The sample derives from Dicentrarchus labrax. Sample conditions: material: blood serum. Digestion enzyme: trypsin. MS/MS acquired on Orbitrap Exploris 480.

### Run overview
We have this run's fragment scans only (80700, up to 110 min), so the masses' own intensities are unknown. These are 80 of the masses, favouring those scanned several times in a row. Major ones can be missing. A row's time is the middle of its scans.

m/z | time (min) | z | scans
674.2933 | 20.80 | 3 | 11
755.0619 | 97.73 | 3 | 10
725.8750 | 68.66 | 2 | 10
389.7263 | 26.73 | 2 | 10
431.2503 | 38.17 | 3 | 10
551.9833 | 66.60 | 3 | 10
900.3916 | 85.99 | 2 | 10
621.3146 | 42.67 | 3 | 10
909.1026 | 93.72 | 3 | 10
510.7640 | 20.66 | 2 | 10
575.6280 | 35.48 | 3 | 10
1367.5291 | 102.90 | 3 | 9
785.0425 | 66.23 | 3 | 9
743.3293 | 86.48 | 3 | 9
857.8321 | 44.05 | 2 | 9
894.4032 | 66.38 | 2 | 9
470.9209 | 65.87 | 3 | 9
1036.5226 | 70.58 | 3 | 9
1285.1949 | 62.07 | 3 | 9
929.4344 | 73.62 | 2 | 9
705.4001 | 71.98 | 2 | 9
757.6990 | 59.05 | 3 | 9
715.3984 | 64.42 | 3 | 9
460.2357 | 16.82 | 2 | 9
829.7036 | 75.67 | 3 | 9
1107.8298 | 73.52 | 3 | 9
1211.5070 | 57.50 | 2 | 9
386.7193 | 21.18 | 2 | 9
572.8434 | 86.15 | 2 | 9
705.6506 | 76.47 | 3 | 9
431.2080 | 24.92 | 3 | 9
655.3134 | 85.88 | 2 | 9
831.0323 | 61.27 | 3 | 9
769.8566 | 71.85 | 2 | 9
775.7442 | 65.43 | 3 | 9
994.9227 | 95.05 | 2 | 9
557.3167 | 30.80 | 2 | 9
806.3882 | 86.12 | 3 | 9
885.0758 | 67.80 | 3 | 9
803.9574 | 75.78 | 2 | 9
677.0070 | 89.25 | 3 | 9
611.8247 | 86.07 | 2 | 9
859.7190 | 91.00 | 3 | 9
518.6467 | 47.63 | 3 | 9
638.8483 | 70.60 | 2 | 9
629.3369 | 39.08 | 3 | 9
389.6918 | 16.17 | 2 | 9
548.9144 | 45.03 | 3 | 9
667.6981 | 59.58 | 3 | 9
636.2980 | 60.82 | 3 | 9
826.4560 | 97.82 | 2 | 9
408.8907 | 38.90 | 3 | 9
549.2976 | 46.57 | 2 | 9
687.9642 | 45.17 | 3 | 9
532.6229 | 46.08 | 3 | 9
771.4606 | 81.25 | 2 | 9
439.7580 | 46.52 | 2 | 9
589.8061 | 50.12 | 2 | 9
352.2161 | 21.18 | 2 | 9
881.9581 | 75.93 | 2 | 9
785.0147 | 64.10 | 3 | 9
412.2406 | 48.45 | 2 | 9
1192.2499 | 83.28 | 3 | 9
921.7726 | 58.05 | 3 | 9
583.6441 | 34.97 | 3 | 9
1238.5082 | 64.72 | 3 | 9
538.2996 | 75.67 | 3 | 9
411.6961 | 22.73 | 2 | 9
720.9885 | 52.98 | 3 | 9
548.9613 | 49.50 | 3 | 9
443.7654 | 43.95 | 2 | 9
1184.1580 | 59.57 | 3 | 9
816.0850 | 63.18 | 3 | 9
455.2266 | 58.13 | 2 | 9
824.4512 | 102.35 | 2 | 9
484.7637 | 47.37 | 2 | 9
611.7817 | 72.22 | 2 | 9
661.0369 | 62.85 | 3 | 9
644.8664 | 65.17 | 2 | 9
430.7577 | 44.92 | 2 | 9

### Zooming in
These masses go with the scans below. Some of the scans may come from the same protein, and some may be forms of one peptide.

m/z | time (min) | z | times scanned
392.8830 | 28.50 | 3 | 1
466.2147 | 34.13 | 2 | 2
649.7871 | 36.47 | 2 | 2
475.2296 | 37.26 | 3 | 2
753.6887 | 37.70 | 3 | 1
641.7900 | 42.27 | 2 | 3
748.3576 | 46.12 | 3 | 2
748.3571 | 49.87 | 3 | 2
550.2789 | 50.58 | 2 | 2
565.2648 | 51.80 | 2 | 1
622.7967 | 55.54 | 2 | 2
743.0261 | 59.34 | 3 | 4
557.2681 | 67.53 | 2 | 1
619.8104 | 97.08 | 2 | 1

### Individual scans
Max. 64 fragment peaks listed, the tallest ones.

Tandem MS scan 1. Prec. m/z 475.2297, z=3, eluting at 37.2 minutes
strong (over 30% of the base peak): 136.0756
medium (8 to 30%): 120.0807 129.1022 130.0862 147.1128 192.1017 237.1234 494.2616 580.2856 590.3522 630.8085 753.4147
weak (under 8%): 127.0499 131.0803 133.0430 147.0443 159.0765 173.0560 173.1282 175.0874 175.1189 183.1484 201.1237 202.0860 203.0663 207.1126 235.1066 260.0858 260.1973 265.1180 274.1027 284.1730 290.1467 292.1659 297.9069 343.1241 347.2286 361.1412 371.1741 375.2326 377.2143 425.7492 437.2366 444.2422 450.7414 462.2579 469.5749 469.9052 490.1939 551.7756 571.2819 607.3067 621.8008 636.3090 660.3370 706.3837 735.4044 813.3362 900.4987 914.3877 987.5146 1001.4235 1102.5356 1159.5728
Fragment annotation:
136.0756,imm. Y
129.1022,y1-H2O
147.1128,y1
753.4147,y6
237.1234,a2
580.2856,y10²⁺
130.0862,y1-NH3
120.0807,imm. F
630.8085,y11²⁺
590.3522,y5
494.2616,y8²⁺
347.2286,y3
987.5146,y8
462.2579,y4
159.0765,int TG
207.1126,int SF-CO
274.1027,int TGD
265.1180,b2
551.7756,y9²⁺
571.2819,y10-H2O²⁺
260.1973,y2
450.7414,y7²⁺
173.1282,int SL-CO
131.0803,int TG-CO
1102.5356,y9
621.8008,y11-H2O²⁺
173.0560,int GD
260.0858,int GDS
292.1659,int YK
201.1237,int SL
235.1066,int SF
377.2143,y6²⁺
735.4044,y6-H2O
1159.5728,y10
444.2422,y4-H2O
203.0663,int DS
First choice: YTGDSFYKDSLK
Chance of being right: 99%
Source protein: IgD heavy chain transmembrane form (A0A2H4FY98)

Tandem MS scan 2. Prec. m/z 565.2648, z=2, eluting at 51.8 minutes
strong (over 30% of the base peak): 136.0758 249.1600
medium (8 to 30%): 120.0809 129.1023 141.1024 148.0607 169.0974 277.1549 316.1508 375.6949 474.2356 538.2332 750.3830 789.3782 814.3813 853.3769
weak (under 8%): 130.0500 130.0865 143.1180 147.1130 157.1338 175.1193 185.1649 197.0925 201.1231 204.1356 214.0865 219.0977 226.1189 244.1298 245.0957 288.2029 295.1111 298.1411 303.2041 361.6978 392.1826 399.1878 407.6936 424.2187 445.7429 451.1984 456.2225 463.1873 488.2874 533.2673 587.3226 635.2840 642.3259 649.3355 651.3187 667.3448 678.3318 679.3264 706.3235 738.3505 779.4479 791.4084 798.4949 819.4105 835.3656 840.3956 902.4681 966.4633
Fragment annotation:
136.0758,imm. Y
249.1600,a2
316.1508,y3
814.3813,b6
853.3769,y7
169.0974,int PA
538.2332,int DKFM[+15.9949]
789.3782,y7-CH4SO
277.1549,b2
148.0607,y1
141.1024,int PA-CO
120.0809,imm. F
750.3830,b6-CH4SO
407.6936,b6²⁺
667.3448,b5
966.4633,y8
295.1111,int FM[+15.9949]
649.3355,b5-H2O
219.0977,y2
463.1873,y4
244.1298,int DK
902.4681,y8-CH4SO
130.0500,y1-H2O
738.3505,y6
392.1826,b3
245.0957,int M[+15.9949]P
399.1878,y4-CH4SO
456.2225,b7²⁺
835.3656,y7-H2O
533.2673,p-CH4SO²⁺
298.1411,y3-H2O
First choice: YLDKFM[+15.9949]PAE
Chance of being right: 99%
Source protein: Apolipoprotein A-II (apoa2, A0A8C4DAE6)

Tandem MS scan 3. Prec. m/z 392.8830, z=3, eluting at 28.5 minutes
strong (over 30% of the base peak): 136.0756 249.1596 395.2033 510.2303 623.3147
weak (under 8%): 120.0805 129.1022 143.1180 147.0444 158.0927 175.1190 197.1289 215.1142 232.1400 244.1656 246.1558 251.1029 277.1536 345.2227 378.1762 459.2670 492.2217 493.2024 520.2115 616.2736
Fragment annotation:
175.1190,y1
246.1558,y2
158.0927,y1-NH3
459.2670,y4
120.0805,imm. F
345.2227,y3
First choice: AKEFIENVAR
Chance of being right: 85%
Competing matches: GSNGM[+15.9949]LRVLGR via the M+1 peak (confidence 5%)
More than one sequence is compatible with the scan.
Source protein: Collagen alpha-2(VI) chain (A0A8C4IHD7)

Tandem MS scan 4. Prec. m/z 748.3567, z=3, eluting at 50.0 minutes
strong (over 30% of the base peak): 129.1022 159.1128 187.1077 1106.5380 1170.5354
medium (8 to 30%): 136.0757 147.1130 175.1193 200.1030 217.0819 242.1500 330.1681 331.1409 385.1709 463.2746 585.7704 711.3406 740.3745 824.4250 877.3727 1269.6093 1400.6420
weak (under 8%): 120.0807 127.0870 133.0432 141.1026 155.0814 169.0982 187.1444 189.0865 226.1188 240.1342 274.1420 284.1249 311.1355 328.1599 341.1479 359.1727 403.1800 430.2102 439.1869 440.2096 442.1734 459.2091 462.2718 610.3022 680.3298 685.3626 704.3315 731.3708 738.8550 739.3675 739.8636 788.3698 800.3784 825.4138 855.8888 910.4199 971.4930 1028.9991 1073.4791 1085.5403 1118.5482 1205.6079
Fragment annotation:
159.1128,a2
1170.5354,y9
187.1077,b2
129.1022,y1-H2O
1106.5380,y9-CH4SO
585.7704,y9²⁺
217.0819,int SE
200.1030,int QA
147.1130,y1
136.0757,imm. Y
1269.6093,y10
385.1709,b4-H2O
242.1500,int LQ
330.1681,int SEL
1400.6420,y11
910.4199,y7
825.4138,b8-H2O
274.1420,b3
403.1800,b4
328.1599,int QAQ
800.3784,y13²⁺
189.0865,int SE-CO
855.8888,y14-NH3²⁺
1028.9991,y17²⁺
359.1727,int QMV
430.2102,int AQMV
1073.4791,y8
1205.6079,y10-CH4SO
680.3298,y5
169.0982,b2-H2O
First choice: SVSELQAQMVPYTEEM[+15.9949]KEK
Chance of being right: 99%
Source protein: Apolipoprotein A-IV (A0A8C4E2Y0)

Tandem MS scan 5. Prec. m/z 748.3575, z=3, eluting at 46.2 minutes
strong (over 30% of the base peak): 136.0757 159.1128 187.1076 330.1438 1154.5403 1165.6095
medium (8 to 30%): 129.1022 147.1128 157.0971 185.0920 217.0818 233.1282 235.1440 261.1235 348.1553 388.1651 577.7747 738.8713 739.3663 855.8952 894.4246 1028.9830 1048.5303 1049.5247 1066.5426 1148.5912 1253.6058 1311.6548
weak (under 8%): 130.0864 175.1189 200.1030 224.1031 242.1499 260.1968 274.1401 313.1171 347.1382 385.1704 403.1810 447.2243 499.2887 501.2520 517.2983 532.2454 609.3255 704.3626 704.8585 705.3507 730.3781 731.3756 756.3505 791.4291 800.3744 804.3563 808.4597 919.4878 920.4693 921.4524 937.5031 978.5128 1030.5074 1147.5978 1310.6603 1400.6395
The same precursor as scan 4, but 4 min earlier. A modification may sit on another residue here, which would move the fragments between the two sites. Shared peaks include that scan's b2, b3, b4, y1, y11, y13²⁺ and y17²⁺.
Fragment annotation:
159.1128,a2
1154.5403,y9
136.0757,imm. Y
187.1076,b2
129.1022,y1-H2O
147.1128,y1
1253.6058,y10
894.4246,y7
577.7747,y9²⁺
855.8952,y14-NH3²⁺
1028.9830,y17²⁺
130.0864,y1-NH3
800.3744,y13²⁺
385.1704,b4-H2O
347.1382,int AQM[+15.9949]
274.1401,b3
1400.6395,y11
403.1810,b4
First choice: SVSELQAQM[+15.9949]VPYTEEMKEK
Chance of being right: 99%
Source protein: Apolipoprotein A-IV (A0A8C4E2Y0)

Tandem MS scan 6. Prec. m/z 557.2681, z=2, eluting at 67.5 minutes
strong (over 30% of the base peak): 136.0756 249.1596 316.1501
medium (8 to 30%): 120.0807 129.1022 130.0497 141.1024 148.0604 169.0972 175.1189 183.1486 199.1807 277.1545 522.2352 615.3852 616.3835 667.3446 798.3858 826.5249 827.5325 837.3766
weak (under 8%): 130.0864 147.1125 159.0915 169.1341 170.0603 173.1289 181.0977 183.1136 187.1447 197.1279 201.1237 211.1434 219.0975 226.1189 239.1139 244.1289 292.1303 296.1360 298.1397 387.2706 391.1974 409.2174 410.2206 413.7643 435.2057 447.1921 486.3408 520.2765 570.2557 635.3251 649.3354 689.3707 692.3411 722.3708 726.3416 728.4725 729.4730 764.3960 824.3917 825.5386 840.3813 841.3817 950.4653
Against scan 2, this peptide measures about 15.99 Da lighter. Recurring here: scan 2's b2, b5, y1, y2 and y3. Shifted by that mass: scan 2's b6 to 798.3858, y4 to 447.1921, y7 to 837.3766, y8 to 950.4653.
Fragment annotation:
136.0756,imm. Y
249.1596,a2
316.1501,y3
148.0604,y1
798.3858,b6
169.0972,int PA
120.0807,imm. F
522.2352,int DKFM
837.3766,y7
130.0497,y1-H2O
141.1024,int PA-CO
667.3446,b5
277.1545,b2
219.0975,y2
244.1289,int DK
447.1921,y4
649.3354,b5-H2O
391.1974,int DKF
520.2765,b4
950.4653,y8
298.1397,y3-H2O
First choice: YLDKFMPAE
Chance of being right: 99%
Source protein: Apolipoprotein A-II (apoa2, A0A8C4DAE6)

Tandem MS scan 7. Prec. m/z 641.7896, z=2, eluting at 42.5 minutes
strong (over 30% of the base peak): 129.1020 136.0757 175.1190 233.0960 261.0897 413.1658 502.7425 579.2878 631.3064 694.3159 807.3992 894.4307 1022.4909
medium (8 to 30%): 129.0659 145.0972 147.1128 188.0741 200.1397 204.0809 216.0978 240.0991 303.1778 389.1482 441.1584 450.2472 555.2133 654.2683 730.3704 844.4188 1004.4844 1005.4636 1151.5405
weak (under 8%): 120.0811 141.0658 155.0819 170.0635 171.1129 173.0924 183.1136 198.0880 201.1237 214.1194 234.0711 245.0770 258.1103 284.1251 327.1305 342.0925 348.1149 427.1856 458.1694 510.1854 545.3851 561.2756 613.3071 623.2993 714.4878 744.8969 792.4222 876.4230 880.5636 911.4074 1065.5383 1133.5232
Fragment annotation:
894.4307,y7
694.3159,y5
1022.4909,y8
233.0960,a2
579.2878,y4
807.3992,y6
175.1190,y1
261.0897,b2
502.7425,y8-H2O²⁺
1005.4636,y8-NH3
450.2472,y3
1151.5405,y9
389.1482,b3
303.1778,y2
1004.4844,y8-H2O
240.0991,int EQ-H2O
216.0978,int QS
183.1136,int SL-H2O
201.1237,int SL
198.0880,int QS-H2O
120.0811,imm. F
258.1103,int EQ
561.2756,y4-H2O
245.0770,int DE
458.1694,b4-H2O
1133.5232,y9-H2O
876.4230,y7-H2O
First choice: MEQSLDEFQR
Chance of being right: 99%
Source protein: Apolipoprotein A-IV (A0A8C4E2Y0)

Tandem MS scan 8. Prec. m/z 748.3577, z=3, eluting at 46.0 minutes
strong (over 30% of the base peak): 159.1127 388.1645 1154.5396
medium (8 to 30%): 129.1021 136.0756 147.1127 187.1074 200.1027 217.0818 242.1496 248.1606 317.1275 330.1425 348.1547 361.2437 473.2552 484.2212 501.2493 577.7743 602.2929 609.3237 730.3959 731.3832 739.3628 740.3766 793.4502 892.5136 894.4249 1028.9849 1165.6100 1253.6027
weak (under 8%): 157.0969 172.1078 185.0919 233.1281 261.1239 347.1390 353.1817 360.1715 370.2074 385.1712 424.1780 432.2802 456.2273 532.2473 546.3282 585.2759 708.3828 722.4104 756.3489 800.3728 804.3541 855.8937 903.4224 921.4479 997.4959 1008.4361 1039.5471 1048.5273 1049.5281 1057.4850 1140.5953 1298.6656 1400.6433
Same precursor as scan 5 and at about the same time. Shared peaks include scan 5's y1, y7, y9, y9²⁺, y10, y11, y13²⁺ and y17²⁺.
Fragment annotation:
159.1127,a2
1154.5396,y9
187.1074,b2
129.1021,y1-H2O
136.0756,imm. Y
147.1127,y1
1253.6027,y10
577.7743,y9²⁺
1028.9849,y17²⁺
894.4249,y7
347.1390,int AQM[+15.9949]
800.3728,y13²⁺
855.8937,y14-NH3²⁺
756.3489,y12-NH3²⁺
385.1712,b4-H2O
1400.6433,y11
1057.4850,y8
First choice: SVSELQAQM[+15.9949]VPYTEEMKEK
Chance of being right: 90%
Source protein: Apolipoprotein A-IV (A0A8C4E2Y0)

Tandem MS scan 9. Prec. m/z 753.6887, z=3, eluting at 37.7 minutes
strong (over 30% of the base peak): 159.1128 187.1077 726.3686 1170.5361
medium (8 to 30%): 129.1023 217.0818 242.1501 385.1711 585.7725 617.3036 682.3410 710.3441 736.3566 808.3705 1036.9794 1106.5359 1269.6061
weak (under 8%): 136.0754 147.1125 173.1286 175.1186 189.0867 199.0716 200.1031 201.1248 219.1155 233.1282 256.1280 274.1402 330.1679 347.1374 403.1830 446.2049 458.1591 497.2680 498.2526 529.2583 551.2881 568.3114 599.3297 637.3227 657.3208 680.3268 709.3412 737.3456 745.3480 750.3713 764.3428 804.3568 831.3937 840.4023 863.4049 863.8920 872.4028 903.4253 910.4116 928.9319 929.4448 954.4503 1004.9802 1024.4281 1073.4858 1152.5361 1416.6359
Against scan 8, the neutral mass is about 15.99 Da heavier. The peaks in common include scan 8's b2 and y1. Shifted by that mass, divided by the ion's charge: scan 8's y7 to 910.4116, y8 to 1073.4858, y9 to 1170.5361, y9²⁺ to 585.7725, y10 to 1269.6061.
Fragment annotation:
159.1128,a2
1170.5361,y9
187.1077,b2
217.0818,int SE
1106.5359,y9-CH4SO
1036.9794,y17²⁺
585.7725,y9²⁺
129.1023,y1-H2O
1269.6061,y10
808.3705,y13²⁺
385.1711,b4-H2O
242.1501,int LQ
330.1679,int SEL
1004.9802,y17-CH4SO²⁺
347.1374,int AQM[+15.9949]
200.1031,int QA
189.0867,int SE-CO
274.1402,b3
910.4116,y7
863.8920,y14-NH3²⁺
403.1830,b4
928.9319,y15²⁺
872.4028,y14²⁺
147.1125,y1
551.2881,y4
1416.6359,y11
764.3428,y12-NH3²⁺
136.0754,imm. Y
680.3268,y5
498.2526,b5-H2O
256.1280,b3-H2O
1073.4858,y8
863.4049,y14-H2O²⁺
1152.5361,y9-H2O
840.4023,y14-CH4SO²⁺
199.0716,int SE-H2O
446.2049,int AQM[+15.9949]V
First choice: SVSELQAQM[+15.9949]VPYTEEM[+15.9949]KEK
Chance of being right: 99%
Source protein: Apolipoprotein A-IV (A0A8C4E2Y0)

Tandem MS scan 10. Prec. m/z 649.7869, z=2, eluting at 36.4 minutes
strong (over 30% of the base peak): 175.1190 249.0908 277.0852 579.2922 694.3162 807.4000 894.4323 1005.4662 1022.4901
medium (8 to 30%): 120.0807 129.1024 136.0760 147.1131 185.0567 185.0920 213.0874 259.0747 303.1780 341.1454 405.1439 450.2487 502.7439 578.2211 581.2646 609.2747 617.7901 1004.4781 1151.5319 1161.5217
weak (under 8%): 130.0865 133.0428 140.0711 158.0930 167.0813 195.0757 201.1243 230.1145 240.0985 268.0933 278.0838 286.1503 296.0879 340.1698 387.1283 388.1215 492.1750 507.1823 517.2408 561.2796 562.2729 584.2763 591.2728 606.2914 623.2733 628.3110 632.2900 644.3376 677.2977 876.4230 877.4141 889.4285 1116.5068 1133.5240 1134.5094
Relative to scan 7, this peptide measures about 15.99 Da heavier. Shared peaks include scan 7's y2, y3, y4, y5, y6, y7, y8 and y9. Moved by the same mass: scan 7's b2 to 277.0852, b3 to 405.1439.
Fragment annotation:
894.4323,y7
694.3162,y5
1022.4901,y8
807.4000,y6
249.0908,a2
579.2922,y4
175.1190,y1
277.0852,b2
1005.4662,y8-NH3
405.1439,b3
450.2487,y3
259.0747,b2-H2O
1151.5319,y9
341.1454,b3-CH4SO
303.1780,y2
120.0807,imm. F
1004.4781,y8-H2O
617.7901,p-CH4SO²⁺
502.7439,y8-H2O²⁺
213.0874,b2-CH4SO
1133.5240,y9-H2O
876.4230,y7-H2O
492.1750,b4
286.1503,y2-NH3
1134.5094,y9-NH3
388.1215,b3-NH3
561.2796,y4-H2O
158.0930,y1-NH3
201.1243,int SL
First choice: M[+15.9949]EQSLDEFQR
Chance of being right: 99%
Source protein: Apolipoprotein A-IV (A0A8C4E2Y0)

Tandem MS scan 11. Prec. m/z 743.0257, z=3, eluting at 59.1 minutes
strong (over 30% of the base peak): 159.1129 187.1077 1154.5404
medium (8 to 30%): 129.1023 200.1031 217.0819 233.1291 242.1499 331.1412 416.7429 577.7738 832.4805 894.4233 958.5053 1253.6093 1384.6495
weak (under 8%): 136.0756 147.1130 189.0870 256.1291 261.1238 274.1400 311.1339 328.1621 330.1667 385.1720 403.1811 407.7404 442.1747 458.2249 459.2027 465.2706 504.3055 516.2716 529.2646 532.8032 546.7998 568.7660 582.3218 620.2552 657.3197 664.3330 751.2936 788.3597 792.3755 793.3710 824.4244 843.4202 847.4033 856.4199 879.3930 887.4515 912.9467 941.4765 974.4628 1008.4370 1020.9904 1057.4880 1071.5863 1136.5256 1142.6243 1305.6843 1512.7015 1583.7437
Compared with scan 4, the neutral mass is about 15.99 Da lighter. Recurring here: that scan's b2, b3, b4 and y1. Moved by the same mass, divided by the ion's charge: scan 4's y5 to 664.3330, y7 to 894.4233, y8 to 1057.4880, y9 to 1154.5404, y9²⁺ to 577.7738.
Fragment annotation:
159.1129,a2
1154.5404,y9
187.1077,b2
217.0819,int SE
577.7738,y9²⁺
1253.6093,y10
1384.6495,y11
894.4233,y7
200.1031,int QA
233.1291,int PY-CO
129.1023,y1-H2O
242.1499,int LQ
331.1412,int AQM
330.1667,int SEL
189.0870,int SE-CO
1057.4880,y8
1583.7437,y13
328.1621,int QAQ
274.1400,b3
136.0756,imm. Y
385.1720,b4-H2O
843.4202,b8
1512.7015,y12
793.3710,y6
403.1811,b4
261.1238,int PY
1020.9904,y17²⁺
847.4033,y14-H2O²⁺
751.2936,int PYTEEM
974.4628,b9
664.3330,y5
912.9467,y15²⁺
1136.5256,y9-H2O
458.2249,int SELQ
147.1130,y1
620.2552,int PYTEE
256.1291,b3-H2O
516.2716,b5
459.2027,int QAQM
792.3755,y13²⁺
568.7660,y9-H2O²⁺
First choice: SVSELQAQMVPYTEEMKEK
Chance of being right: 99%
Source protein: Apolipoprotein A-IV (A0A8C4E2Y0)

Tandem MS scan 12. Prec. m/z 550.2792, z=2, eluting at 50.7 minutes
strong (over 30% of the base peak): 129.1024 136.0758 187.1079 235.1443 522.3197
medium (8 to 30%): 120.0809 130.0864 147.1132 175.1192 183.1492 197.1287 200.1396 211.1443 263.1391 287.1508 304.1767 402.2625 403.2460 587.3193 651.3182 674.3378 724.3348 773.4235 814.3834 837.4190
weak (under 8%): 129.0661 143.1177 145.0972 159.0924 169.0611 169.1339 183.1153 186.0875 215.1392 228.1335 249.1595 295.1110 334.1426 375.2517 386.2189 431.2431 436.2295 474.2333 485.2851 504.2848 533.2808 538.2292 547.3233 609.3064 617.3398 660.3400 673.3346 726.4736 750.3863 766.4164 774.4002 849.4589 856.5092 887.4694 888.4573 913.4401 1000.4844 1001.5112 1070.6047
Fragment annotation:
136.0758,imm. Y
235.1443,a2
187.1079,y2
120.0809,imm. F
837.4190,y7
263.1391,b2
724.3348,y6
773.4235,y7-CH4SO
334.1426,y3
504.2848,int LDKF
1000.4844,y8
295.1110,int FM[+15.9949]
660.3400,y6-CH4SO
609.3064,y5
766.4164,b6
First choice: VYLDKFM[+15.9949]PA
Chance of being right: 99%
Source protein: Apolipoprotein A-II (apoa2, A0A8C4DAE6)

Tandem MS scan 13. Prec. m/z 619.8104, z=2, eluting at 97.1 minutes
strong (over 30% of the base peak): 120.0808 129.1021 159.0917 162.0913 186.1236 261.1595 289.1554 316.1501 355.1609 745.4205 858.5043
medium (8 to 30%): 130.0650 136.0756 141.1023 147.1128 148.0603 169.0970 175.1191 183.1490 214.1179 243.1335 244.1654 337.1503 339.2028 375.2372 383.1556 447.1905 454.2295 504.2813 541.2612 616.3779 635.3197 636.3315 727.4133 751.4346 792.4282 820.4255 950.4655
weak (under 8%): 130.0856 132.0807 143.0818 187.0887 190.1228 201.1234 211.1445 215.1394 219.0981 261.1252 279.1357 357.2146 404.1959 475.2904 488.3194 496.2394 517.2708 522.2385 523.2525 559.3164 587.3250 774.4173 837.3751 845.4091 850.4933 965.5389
Against scan 6, this peptide measures about 125.08 Da heavier. Recurring here: that scan's y1, y2, y3, y4, y7 and y8. Moved by the same mass: scan 6's b5 to 792.4282 (b6 here).
Fragment annotation:
261.1595,a2
316.1501,y3
120.0808,imm. F
289.1554,b2
136.0756,imm. Y
950.4655,y8
792.4282,b6
148.0603,y1
447.1905,y4
504.2813,int LDKF
774.4173,b6-H2O
517.2708,b4
837.3751,y7
219.0981,y2
357.2146,int LDK
522.2385,int DKFM
First choice: [+26.0157]-VYLDKFMPAE
Chance of being right: 90%
Source protein: Apolipoprotein A-II (apoa2, A0A8C4DAE6)

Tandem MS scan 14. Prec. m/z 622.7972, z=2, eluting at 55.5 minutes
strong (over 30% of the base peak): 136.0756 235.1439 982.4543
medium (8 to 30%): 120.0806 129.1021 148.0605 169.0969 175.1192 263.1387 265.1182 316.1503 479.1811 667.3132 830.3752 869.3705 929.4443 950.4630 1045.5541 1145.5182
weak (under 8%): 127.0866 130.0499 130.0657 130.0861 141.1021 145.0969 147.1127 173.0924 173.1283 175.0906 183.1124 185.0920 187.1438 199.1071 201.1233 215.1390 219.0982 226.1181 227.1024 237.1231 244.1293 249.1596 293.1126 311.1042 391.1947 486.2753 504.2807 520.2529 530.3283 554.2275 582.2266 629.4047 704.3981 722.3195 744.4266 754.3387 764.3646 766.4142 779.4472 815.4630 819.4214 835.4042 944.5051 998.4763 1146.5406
Compared with scan 13, this peptide measures about 5.97 Da heavier. The peaks in common include scan 13's y1, y2 and y3.
Fragment annotation:
136.0756,imm. Y
235.1439,a2
982.4543,y8
263.1387,b2
316.1503,y3
869.3705,y7
148.0605,y1
929.4443,b7
120.0806,imm. F
169.0969,int PA
1145.5182,y9
479.1811,y4
754.3387,y6
554.2275,int DKFM[+31.9898]
504.2807,int LDKF
141.1021,int PA-CO
311.1042,int FM[+31.9898]
130.0499,y1-H2O
219.0982,y2
244.1293,int DK
391.1947,int DKF
766.4142,b6
First choice: VYLDKFM[+31.9898]PAE
Chance of being right: 90%
Source protein: Apolipoprotein A-II (apoa2, A0A8C4DAE6)

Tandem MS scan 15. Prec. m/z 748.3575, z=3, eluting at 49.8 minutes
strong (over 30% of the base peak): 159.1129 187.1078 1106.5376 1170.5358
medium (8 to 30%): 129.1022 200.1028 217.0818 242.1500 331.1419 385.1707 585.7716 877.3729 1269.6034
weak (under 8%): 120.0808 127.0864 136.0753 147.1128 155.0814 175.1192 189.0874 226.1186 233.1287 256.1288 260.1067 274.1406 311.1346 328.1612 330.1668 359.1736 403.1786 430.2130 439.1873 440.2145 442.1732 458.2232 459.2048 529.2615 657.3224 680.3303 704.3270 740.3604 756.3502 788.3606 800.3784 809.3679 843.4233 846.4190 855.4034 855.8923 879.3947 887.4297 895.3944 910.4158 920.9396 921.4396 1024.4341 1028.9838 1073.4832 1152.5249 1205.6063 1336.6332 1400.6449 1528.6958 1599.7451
Same precursor as scan 5, but 4 min later. A modification may sit on another residue here, which would move the fragments between the two sites. Shared peaks include scan 5's b2, b3, b4, y1, y11, y13²⁺ and y17²⁺.
Fragment annotation:
159.1129,a2
1170.5358,y9
187.1078,b2
1106.5376,y9-CH4SO
129.1022,y1-H2O
217.0818,int SE
585.7716,y9²⁺
200.1028,int QA
1269.6034,y10
331.1419,int AQM
242.1500,int LQ
385.1707,b4-H2O
910.4158,y7
147.1128,y1
330.1668,int SEL
1400.6449,y11
328.1612,int QAQ
800.3784,y13²⁺
189.0874,int SE-CO
256.1288,b3-H2O
1028.9838,y17²⁺
274.1406,b3
136.0753,imm. Y
1073.4832,y8
403.1786,b4
921.4396,y15²⁺ isotope
855.8923,y14-NH3²⁺
1599.7451,y13
1205.6063,y10-CH4SO
458.2232,int SELQ
359.1736,int QMV
459.2048,int QAQM
1152.5249,y9-H2O
430.2130,int AQMV
855.4034,y14-H2O²⁺
920.9396,y15²⁺
809.3679,y6
756.3502,y12-NH3²⁺
1528.6958,y12
843.4233,b8
846.4190,y7-CH4SO
680.3303,y5
260.1067,int QM
First choice: SVSELQAQMVPYTEEM[+15.9949]KEK
Chance of being right: 99%
Source protein: Apolipoprotein A-IV (A0A8C4E2Y0)

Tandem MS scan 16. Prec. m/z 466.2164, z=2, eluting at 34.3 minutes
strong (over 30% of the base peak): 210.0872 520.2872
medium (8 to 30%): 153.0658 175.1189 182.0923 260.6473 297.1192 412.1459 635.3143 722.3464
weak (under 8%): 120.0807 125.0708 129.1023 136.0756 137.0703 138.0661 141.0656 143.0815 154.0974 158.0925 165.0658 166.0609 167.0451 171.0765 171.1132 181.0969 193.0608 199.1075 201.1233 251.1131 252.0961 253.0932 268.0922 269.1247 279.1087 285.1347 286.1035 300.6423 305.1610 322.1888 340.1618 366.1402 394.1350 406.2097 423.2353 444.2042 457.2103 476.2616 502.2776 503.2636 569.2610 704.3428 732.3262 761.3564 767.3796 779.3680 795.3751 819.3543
Fragment annotation: no assignments
First choice: unassigned

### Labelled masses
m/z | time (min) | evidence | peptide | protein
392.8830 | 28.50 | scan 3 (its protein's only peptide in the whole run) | AKEFIENVAR | Collagen alpha-2(VI) chain (A0A8C4IHD7) (rests on one peptide)
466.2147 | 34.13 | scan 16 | unknown | -
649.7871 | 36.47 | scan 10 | M[+15.9949]EQSLDEFQR | Apolipoprotein A-IV (A0A8C4E2Y0)
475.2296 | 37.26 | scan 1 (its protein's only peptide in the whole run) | YTGDSFYKDSLK | IgD heavy chain transmembrane form (A0A2H4FY98) (rests on one peptide)
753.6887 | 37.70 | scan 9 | SVSELQAQM[+15.9949]VPYTEEM[+15.9949]KEK | Apolipoprotein A-IV (A0A8C4E2Y0)
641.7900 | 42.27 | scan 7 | MEQSLDEFQR | Apolipoprotein A-IV (A0A8C4E2Y0)
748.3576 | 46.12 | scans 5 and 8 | SVSELQAQM[+15.9949]VPYTEEMKEK | Apolipoprotein A-IV (A0A8C4E2Y0)
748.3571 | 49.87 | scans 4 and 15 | SVSELQAQMVPYTEEM[+15.9949]KEK | Apolipoprotein A-IV (A0A8C4E2Y0)
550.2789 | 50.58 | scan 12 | VYLDKFM[+15.9949]PA | apoa2
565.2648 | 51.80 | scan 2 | YLDKFM[+15.9949]PAE | apoa2
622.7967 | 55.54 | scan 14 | VYLDKFM[+31.9898]PAE | apoa2
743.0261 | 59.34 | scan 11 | SVSELQAQMVPYTEEMKEK | Apolipoprotein A-IV (A0A8C4E2Y0)
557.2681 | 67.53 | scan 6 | YLDKFMPAE | apoa2
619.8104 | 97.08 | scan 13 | [+26.0157]-VYLDKFMPAE | apoa2

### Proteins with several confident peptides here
- Scans 2, 6, 12, 13 and 14: 3 peptides of Apolipoprotein A-II (apoa2, A0A8C4DAE6). These scans cover residues 134-143 of its 143 residues.
- Scans 4, 5, 7, 8, 9, 10, 11 and 15: 2 peptides of Apolipoprotein A-IV (A0A8C4E2Y0). These scans cover residues 172-200 of its 263 residues.